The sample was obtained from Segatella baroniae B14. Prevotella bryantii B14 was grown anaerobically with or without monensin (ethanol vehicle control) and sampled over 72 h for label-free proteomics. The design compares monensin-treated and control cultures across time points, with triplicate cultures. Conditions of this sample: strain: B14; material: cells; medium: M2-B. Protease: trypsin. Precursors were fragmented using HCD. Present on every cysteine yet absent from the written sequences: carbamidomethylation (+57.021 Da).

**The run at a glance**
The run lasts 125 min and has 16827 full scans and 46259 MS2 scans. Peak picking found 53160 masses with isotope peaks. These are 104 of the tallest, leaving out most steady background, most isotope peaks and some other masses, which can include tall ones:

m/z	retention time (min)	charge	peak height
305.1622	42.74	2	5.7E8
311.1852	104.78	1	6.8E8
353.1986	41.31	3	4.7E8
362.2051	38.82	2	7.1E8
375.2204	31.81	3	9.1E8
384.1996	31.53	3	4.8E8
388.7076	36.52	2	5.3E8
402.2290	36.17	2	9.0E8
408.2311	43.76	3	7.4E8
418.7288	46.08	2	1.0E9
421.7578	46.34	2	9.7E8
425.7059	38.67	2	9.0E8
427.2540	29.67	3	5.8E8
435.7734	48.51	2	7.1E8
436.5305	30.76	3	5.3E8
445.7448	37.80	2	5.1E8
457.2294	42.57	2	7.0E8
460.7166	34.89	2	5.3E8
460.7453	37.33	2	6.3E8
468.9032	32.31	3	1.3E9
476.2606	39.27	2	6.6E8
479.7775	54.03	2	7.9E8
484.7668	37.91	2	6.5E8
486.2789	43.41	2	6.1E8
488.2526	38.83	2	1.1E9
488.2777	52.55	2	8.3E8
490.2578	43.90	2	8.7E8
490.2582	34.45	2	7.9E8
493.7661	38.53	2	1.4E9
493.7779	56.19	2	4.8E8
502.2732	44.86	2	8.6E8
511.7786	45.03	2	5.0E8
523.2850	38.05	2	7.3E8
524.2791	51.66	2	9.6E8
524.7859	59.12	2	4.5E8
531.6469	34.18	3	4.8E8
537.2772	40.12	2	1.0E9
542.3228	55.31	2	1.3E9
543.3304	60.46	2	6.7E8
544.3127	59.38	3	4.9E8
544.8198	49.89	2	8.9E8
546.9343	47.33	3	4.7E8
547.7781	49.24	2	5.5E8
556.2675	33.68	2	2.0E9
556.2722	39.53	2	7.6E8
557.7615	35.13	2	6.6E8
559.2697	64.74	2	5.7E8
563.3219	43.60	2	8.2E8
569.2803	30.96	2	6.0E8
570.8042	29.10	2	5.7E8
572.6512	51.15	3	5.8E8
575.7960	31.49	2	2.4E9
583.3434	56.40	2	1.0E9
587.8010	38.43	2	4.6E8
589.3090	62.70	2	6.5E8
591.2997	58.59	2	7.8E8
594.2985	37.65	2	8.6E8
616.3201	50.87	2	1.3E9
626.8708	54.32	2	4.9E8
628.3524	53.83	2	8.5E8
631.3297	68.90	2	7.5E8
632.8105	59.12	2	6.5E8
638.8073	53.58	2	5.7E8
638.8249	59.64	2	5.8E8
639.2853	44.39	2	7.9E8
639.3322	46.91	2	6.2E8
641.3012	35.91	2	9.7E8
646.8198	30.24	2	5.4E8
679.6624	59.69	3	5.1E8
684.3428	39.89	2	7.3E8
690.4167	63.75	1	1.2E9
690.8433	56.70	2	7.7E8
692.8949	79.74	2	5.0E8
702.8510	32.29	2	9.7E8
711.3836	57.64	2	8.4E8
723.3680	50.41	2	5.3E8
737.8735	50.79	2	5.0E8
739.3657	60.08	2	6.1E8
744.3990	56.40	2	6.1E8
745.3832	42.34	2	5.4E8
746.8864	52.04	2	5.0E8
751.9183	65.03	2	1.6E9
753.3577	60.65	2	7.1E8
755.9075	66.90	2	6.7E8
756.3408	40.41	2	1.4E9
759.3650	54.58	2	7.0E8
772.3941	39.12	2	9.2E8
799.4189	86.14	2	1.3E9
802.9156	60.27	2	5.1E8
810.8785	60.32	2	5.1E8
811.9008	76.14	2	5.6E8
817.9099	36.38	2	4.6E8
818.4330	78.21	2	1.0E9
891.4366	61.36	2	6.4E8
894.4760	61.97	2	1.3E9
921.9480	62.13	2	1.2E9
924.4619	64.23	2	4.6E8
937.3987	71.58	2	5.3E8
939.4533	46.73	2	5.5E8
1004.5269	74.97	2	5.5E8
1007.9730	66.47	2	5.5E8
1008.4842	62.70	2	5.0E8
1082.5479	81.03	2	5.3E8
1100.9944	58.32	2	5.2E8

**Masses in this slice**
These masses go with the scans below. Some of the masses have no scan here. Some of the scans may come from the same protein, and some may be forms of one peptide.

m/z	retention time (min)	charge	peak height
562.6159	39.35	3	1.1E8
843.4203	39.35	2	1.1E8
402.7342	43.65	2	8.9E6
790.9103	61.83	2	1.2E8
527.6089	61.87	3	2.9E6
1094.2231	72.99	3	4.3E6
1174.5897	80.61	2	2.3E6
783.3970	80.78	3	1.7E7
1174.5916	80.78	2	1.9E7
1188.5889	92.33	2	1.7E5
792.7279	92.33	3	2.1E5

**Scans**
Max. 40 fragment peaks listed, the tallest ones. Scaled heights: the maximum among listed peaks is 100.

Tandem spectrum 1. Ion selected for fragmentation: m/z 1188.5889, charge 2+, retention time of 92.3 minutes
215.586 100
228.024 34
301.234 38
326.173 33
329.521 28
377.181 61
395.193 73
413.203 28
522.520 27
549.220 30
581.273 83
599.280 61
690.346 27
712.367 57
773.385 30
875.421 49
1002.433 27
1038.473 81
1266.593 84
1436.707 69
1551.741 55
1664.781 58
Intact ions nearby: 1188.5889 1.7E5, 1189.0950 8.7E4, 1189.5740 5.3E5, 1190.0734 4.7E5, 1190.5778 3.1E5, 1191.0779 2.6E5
Ion assignments: 690.35 = y7, 875.42 = y9, 1038.47 = y10, 1266.59 = y12, 1436.71 = y14, 1551.74 = y15, 1664.78 = y16, 326.17 = b3, 413.20 = b4, 599.28 = b5, 712.37 = b6, 395.19 = b4-H2O, 581.27 = b5-H2O, 377.18 = int(VYN)
Plausible peptides:
1) (fo)-VPTSWILDGIEVYNAGGENVSK (toss-up)

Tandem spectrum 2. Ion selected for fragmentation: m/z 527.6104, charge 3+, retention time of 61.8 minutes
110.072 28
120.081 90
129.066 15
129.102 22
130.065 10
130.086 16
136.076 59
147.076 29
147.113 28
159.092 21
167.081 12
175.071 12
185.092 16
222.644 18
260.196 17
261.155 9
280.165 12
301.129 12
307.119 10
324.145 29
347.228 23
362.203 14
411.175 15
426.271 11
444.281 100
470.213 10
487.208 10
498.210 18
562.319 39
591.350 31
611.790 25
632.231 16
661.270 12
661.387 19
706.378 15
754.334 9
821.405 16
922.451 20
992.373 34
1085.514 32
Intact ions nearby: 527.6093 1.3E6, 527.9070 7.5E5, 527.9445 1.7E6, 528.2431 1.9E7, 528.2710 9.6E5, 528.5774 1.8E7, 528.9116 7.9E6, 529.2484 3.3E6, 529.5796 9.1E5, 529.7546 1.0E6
Ion assignments: 147.11 = y1, 261.16 = y2, 362.20 = y3, 562.32 = y5, 661.39 = y6, 129.10 = y1-H2O, 130.09 = y1-NH3, 136.08 = Imm-Y
Plausible peptides:
1) LTADIDAGYVSLTNK (very likely)
Likely co-fragmented peptide: SSWHYTDDFPSIK, charge 3, m/z 528.24; its peaks: 175.07 = b2, 260.20 = y2, 347.23 = y3, 444.28 = y4, 498.21 = b4, 591.35 = y5, 661.27 = b5, 706.38 = y6, 821.41 = y7, 922.45 = y8, 992.37 = b8, 1085.51 = y9

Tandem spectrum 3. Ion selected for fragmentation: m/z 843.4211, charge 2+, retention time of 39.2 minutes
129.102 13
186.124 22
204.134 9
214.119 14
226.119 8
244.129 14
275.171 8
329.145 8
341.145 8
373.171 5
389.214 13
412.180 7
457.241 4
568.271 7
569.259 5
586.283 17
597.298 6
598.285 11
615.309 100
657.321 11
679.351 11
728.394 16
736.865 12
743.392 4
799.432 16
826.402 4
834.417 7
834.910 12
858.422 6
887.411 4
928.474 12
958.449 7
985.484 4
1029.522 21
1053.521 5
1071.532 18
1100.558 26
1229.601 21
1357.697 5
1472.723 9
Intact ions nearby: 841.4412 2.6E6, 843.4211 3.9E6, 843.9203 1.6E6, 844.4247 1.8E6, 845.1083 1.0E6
Ion assignments: 204.13 = y2, 275.17 = y3, 389.21 = y4, 615.31 = y6, 728.39 = y7, 799.43 = y8, 928.47 = y9, 1029.52 = y10, 1100.56 = y11, 1229.60 = y12, 1357.70 = y13, 679.35 = y13^2+, 1472.72 = y14, 736.87 = y14^2+, 214.12 = b2, 329.15 = b3, 457.24 = b4, 586.28 = b5, 657.32 = b6, 887.41 = b8, 958.45 = b9, 1071.53 = b10, 129.10 = y1-H2O, 597.30 = y6-H2O, 598.29 = y6-NH3, 568.27 = b5-H2O, 569.26 = b5-NH3, 1053.52 = b10-H2O, 186.12 = a2, 834.42 = p-H2O^2+, 834.91 = p-NH3^2+, 244.13 = int(DK), 341.15 = int(PEN), 373.17 = int(DKE), 412.18 = int(PENA)
Plausible peptides:
1) NVDKEATEALPENAGK (near certain)

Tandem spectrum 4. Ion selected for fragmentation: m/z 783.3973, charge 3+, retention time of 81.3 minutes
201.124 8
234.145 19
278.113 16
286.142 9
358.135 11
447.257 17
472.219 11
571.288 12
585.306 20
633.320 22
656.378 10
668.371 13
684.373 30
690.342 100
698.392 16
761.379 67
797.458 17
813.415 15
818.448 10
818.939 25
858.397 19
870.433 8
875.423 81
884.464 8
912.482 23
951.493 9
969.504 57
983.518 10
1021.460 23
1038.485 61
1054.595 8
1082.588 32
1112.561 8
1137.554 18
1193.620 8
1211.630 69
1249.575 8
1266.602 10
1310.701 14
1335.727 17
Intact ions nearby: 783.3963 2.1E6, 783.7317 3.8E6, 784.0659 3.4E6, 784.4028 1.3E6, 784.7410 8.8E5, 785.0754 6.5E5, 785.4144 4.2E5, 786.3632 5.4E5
Ion assignments: 234.15 = y2, 447.26 = y4, 633.32 = y6, 690.34 = y7, 761.38 = y8, 875.42 = y9, 1038.49 = y10, 1137.55 = y11, 1266.60 = y12, 571.29 = b5, 684.37 = b6, 797.46 = b7, 912.48 = b8, 969.50 = b9, 1082.59 = b10, 1211.63 = b11, 1310.70 = b12, 858.40 = y9-NH3, 1021.46 = y10-NH3, 1249.58 = y12-NH3, 951.49 = b9-H2O, 1193.62 = b11-H2O, 656.38 = a6, 1054.60 = a10, 278.11 = int(YN), 286.14 = int(PTS), 358.14 = int(GGEN), 472.22 = int(PTSW), 585.31 = int(PTSWI), 698.39 = int(PTSWIL)
Plausible peptides:
1) VPTSWILDGIEVYNAGGENVSK (very likely)

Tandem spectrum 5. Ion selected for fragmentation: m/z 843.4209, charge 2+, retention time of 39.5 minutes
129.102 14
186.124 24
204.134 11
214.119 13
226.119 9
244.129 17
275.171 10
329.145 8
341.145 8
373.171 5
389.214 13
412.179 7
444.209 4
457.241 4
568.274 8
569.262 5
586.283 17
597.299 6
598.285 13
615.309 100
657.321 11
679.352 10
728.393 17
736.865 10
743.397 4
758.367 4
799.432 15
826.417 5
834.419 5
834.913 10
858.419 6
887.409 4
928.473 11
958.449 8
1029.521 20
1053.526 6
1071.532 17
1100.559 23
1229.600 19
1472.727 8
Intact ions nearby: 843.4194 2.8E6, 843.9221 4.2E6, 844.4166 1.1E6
Same precursor as scan 3 and at about the same time. Shared peaks include scan 3's y8, y9, y10, y11, y12, y13^2+, y14 and y14^2+.
Ion assignments: 204.13 = y2, 275.17 = y3, 389.21 = y4, 615.31 = y6, 728.39 = y7, 799.43 = y8, 928.47 = y9, 1029.52 = y10, 1100.56 = y11, 1229.60 = y12, 679.35 = y13^2+, 1472.73 = y14, 736.87 = y14^2+, 214.12 = b2, 329.15 = b3, 457.24 = b4, 586.28 = b5, 657.32 = b6, 758.37 = b7, 887.41 = b8, 444.21 = b8^2+, 958.45 = b9, 1071.53 = b10, 129.10 = y1-H2O, 597.30 = y6-H2O, 598.29 = y6-NH3, 568.27 = b5-H2O, 569.26 = b5-NH3, 1053.53 = b10-H2O, 186.12 = a2, 834.42 = p-H2O^2+, 834.91 = p-NH3^2+, 244.13 = int(DK), 341.15 = int(PEN), 373.17 = int(DKE)
Plausible peptides:
1) NVDKEATEALPENAGK (near certain)

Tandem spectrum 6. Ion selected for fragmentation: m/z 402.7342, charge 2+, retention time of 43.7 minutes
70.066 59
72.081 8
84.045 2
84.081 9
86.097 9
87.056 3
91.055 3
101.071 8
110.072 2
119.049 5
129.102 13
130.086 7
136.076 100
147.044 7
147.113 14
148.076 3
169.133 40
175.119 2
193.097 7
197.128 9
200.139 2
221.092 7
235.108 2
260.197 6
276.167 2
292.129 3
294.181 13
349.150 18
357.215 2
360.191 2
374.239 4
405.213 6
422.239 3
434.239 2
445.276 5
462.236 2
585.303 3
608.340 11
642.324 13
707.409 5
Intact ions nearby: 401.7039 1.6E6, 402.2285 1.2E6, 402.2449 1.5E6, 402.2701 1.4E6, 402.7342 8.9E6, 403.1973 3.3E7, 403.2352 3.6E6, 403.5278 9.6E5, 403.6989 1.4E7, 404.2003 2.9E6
Ion assignments: 147.11 = y1, 260.20 = y2, 374.24 = y3, 445.28 = y4, 608.34 = y5, 707.41 = y6, 197.13 = b2, 360.19 = b3, 129.10 = y1-H2O, 130.09 = y1-NH3, 357.22 = y3-NH3, 169.13 = a2, 235.11 = int(YA), 349.15 = int(YAN), 462.24 = int(YANL), 70.07 = Imm-P, 72.08 = Imm-V, 84.08 = Imm-K-NH3, 86.10 = Imm-L/I, 87.06 = Imm-N, 136.08 = Imm-Y
Plausible peptides:
1) PVYANLK (near certain)

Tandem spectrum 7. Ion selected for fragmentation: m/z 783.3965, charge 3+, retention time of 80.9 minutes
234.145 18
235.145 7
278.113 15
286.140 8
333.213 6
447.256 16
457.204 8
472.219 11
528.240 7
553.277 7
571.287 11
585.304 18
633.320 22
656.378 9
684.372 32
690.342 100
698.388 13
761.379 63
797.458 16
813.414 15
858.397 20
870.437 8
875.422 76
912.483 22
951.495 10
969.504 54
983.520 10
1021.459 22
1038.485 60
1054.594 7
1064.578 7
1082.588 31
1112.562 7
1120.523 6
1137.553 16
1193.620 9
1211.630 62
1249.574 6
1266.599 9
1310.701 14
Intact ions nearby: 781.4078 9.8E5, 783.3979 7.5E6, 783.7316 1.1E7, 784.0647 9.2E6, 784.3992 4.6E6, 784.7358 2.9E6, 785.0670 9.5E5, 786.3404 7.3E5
The same precursor as scan 4 and at about the same time. Shared peaks include that scan's y4, y6, y7, y8, y9, y10, y11 and y12.
Ion assignments: 234.15 = y2, 333.21 = y3, 447.26 = y4, 633.32 = y6, 690.34 = y7, 761.38 = y8, 875.42 = y9, 1038.49 = y10, 1137.55 = y11, 1266.60 = y12, 571.29 = b5, 684.37 = b6, 797.46 = b7, 912.48 = b8, 969.50 = b9, 1082.59 = b10, 1211.63 = b11, 1310.70 = b12, 858.40 = y9-NH3, 1021.46 = y10-NH3, 1120.52 = y11-NH3, 1249.57 = y12-NH3, 553.28 = b5-H2O, 951.50 = b9-H2O, 1064.58 = b10-H2O, 1193.62 = b11-H2O, 656.38 = a6, 1054.59 = a10, 278.11 = int(YN), 286.14 = int(PTS), 472.22 = int(PTSW), 585.30 = int(PTSWI), 698.39 = int(PTSWIL)
Plausible peptides:
1) VPTSWILDGIEVYNAGGENVSK (near certain)

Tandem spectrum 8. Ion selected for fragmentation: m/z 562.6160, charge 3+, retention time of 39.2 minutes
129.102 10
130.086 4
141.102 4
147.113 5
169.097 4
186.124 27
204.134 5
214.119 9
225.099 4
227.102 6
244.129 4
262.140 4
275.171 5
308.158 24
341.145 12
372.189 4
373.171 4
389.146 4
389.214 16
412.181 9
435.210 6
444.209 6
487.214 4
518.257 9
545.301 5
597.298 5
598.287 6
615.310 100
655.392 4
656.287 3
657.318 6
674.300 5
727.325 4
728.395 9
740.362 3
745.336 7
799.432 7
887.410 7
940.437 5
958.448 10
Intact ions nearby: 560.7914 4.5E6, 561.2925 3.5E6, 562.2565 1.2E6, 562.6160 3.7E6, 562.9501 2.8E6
Same neutral mass as scan 5, at another charge and at about the same time. Recurring here: scan 5's b8^2+, b9, y2, y3, y4, y6, y7 and y8.
Ion assignments: 147.11 = y1, 204.13 = y2, 275.17 = y3, 389.21 = y4, 518.26 = y5, 615.31 = y6, 308.16 = y6^2+, 728.40 = y7, 799.43 = y8, 214.12 = b2, 657.32 = b6, 887.41 = b8, 444.21 = b8^2+, 958.45 = b9, 129.10 = y1-H2O, 130.09 = y1-NH3, 372.19 = y4-NH3, 597.30 = y6-H2O, 598.29 = y6-NH3, 740.36 = b7-H2O, 940.44 = b9-H2O, 186.12 = a2, 227.10 = int(PE), 244.13 = int(DK), 341.15 = int(PEN), 373.17 = int(DKE), 412.18 = int(PENA)
Plausible peptides:
1) NVDKEATEALPENAGK (near certain)

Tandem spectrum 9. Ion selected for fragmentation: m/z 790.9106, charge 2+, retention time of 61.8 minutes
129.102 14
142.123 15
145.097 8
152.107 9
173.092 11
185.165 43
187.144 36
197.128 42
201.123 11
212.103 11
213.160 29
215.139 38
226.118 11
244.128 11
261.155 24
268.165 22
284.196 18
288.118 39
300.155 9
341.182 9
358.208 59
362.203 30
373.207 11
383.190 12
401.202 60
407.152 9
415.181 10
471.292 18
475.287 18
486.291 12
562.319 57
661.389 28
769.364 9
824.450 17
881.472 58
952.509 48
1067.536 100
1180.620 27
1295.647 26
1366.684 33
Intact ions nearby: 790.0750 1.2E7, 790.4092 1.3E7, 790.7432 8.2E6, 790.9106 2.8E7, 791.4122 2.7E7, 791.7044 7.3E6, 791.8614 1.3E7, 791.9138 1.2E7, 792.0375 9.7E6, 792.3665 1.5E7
The same neutral mass as scan 2, at another charge and at about the same time. Recurring here: scan 2's y2, y3, y5 and y6.
Ion assignments: 261.16 = y2, 362.20 = y3, 475.29 = y4, 562.32 = y5, 661.39 = y6, 824.45 = y7, 881.47 = y8, 952.51 = y9, 1067.54 = y10, 1180.62 = y11, 1295.65 = y12, 1366.68 = y13, 215.14 = b2, 401.20 = b4, 129.10 = y1-H2O, 244.13 = y2-NH3, 197.13 = b2-H2O, 268.17 = b3-H2O, 383.19 = b4-H2O, 187.14 = a2, 373.21 = a4, 145.10 = int(TA-CO), 173.09 = int(TA), 201.12 = int(SL), 288.12 = int(TAD), 300.16 = int(ADI), 415.18 = int(ADID)
Plausible peptides:
1) LTADIDAGYVSLTNK (near certain)

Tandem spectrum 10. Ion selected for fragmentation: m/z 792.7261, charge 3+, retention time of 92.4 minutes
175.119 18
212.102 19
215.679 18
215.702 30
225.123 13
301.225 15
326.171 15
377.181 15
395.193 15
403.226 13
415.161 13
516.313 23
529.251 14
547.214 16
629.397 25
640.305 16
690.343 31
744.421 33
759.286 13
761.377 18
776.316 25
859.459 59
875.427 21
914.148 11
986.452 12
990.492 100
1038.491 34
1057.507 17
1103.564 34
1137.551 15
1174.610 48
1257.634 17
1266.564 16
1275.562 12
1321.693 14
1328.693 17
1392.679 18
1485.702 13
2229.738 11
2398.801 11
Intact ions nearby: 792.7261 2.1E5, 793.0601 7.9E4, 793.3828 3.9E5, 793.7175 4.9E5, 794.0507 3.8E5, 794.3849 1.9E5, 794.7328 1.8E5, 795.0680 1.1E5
Ion assignments: 690.34 = y7, 761.38 = y8, 875.43 = y9, 1038.49 = y10, 1137.55 = y11, 225.12 = b2, 326.17 = b3, 395.19 = b4-H2O
Plausible peptides:
1) (fo)-VPTSWILDGIEVYNAGGENVSK (long shot)

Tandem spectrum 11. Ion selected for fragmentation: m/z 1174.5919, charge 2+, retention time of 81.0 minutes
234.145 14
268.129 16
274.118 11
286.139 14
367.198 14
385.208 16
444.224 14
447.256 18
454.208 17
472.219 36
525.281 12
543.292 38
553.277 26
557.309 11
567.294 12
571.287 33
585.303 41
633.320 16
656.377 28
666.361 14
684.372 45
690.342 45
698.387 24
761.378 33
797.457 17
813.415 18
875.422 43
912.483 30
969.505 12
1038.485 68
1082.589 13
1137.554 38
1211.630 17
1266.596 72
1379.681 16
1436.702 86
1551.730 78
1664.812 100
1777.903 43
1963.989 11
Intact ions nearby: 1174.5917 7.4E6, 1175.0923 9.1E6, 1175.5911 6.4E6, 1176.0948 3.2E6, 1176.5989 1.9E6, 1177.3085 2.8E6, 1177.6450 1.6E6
Same neutral mass as scan 4, in a different charge state and at about the same time. Recurring here: scan 4's y4, y6, y7, y8, y9, y10, y11 and y12.
Ion assignments: 234.15 = y2, 447.26 = y4, 633.32 = y6, 690.34 = y7, 761.38 = y8, 875.42 = y9, 1038.49 = y10, 1137.55 = y11, 1266.60 = y12, 1379.68 = y13, 1436.70 = y14, 1551.73 = y15, 1664.81 = y16, 1777.90 = y17, 1963.99 = y18, 385.21 = b4, 571.29 = b5, 684.37 = b6, 797.46 = b7, 912.48 = b8, 969.51 = b9, 1082.59 = b10, 1211.63 = b11, 367.20 = b4-H2O, 553.28 = b5-H2O, 666.36 = b6-H2O, 543.29 = a5, 656.38 = a6, 268.13 = int(PTS-H2O), 274.12 = int(SW), 286.14 = int(PTS), 472.22 = int(PTSW), 585.30 = int(PTSWI), 698.39 = int(PTSWIL)
Plausible peptides:
1) VPTSWILDGIEVYNAGGENVSK (near certain)

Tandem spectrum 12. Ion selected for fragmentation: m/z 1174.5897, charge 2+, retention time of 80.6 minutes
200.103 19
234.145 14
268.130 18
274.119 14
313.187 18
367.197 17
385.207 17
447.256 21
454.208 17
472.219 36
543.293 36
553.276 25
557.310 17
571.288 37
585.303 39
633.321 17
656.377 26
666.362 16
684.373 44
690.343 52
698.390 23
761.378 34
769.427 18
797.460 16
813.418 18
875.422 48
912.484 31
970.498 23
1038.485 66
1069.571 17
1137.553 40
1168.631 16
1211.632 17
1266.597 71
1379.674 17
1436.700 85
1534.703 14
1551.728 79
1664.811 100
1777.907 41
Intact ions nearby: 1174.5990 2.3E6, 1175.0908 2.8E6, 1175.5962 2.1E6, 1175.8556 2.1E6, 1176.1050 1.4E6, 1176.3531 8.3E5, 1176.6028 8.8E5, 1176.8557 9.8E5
Same neutral mass as scan 7, at another charge and at about the same time. Shared peaks include scan 7's y4, y6, y7, y8, y9, y10, y11 and y12.
Ion assignments: 234.15 = y2, 447.26 = y4, 633.32 = y6, 690.34 = y7, 761.38 = y8, 875.42 = y9, 1038.49 = y10, 1137.55 = y11, 1266.60 = y12, 1379.67 = y13, 1436.70 = y14, 1551.73 = y15, 1664.81 = y16, 1777.91 = y17, 385.21 = b4, 571.29 = b5, 684.37 = b6, 797.46 = b7, 912.48 = b8, 1211.63 = b11, 1534.70 = y15-NH3, 367.20 = b4-H2O, 553.28 = b5-H2O, 666.36 = b6-H2O, 543.29 = a5, 656.38 = a6, 274.12 = int(SW), 472.22 = int(PTSW), 585.30 = int(PTSWI), 698.39 = int(PTSWIL)
Plausible peptides:
1) VPTSWILDGIEVYNAGGENVSK (near certain)

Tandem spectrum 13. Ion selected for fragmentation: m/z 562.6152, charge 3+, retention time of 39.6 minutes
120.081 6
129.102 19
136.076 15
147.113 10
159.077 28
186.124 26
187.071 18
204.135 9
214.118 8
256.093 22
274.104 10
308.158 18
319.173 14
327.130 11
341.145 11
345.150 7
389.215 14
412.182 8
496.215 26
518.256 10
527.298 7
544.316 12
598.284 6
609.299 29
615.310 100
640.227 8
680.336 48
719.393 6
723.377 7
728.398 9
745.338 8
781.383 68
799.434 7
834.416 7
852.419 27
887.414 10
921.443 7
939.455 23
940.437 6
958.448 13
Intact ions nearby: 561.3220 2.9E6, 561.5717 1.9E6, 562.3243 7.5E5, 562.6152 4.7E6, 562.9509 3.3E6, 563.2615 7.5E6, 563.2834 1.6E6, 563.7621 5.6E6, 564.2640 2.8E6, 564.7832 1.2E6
The same precursor as scan 8 and at about the same time. Recurring here: that scan's y1, y2, y4, y5, y6, y6^2+, y7 and y8.
Ion assignments: 147.11 = y1, 204.14 = y2, 389.22 = y4, 518.26 = y5, 615.31 = y6, 308.16 = y6^2+, 728.40 = y7, 799.43 = y8, 214.12 = b2, 887.41 = b8, 958.45 = b9, 129.10 = y1-H2O, 598.28 = y6-NH3, 940.44 = b9-H2O, 186.12 = a2, 341.15 = int(PEN), 412.18 = int(PENA)
Plausible peptides:
1) NVDKEATEALPENAGK (near certain)

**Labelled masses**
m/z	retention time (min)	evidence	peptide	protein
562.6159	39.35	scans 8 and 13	NVDKEATEALPENAGK	Uncharacterized protein (D8DUF4)
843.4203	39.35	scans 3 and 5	NVDKEATEALPENAGK	Uncharacterized protein (D8DUF4)
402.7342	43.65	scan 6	PVYANLK	Uncharacterized protein (D8DUF4)
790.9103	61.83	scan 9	LTADIDAGYVSLTNK	Uncharacterized protein (D8DUF4)
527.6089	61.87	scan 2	LTADIDAGYVSLTNK	Uncharacterized protein (D8DUF4)
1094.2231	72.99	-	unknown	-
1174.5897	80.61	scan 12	VPTSWILDGIEVYNAGGENVSK	Uncharacterized protein (D8DUF4)
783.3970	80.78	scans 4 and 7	VPTSWILDGIEVYNAGGENVSK	Uncharacterized protein (D8DUF4)
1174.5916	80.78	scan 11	VPTSWILDGIEVYNAGGENVSK	Uncharacterized protein (D8DUF4)
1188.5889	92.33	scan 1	(fo)-VPTSWILDGIEVYNAGGENVSK (only a guess)	Uncharacterized protein (D8DUF4), if the peptide is right
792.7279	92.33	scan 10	(fo)-VPTSWILDGIEVYNAGGENVSK (only a guess)	Uncharacterized protein (D8DUF4), if the peptide is right

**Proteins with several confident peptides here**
- Scans 2, 3, 4, 5, 6, 7, 8, 9, 11, 12 and 13: 4 peptides of Uncharacterized protein (PBR_0434, D8DUF4, Segatella baroniae). These scans cover residues 254-282, 285-299 and 307-322 of its 375 residues. Scans 1 and 10 may belong here too.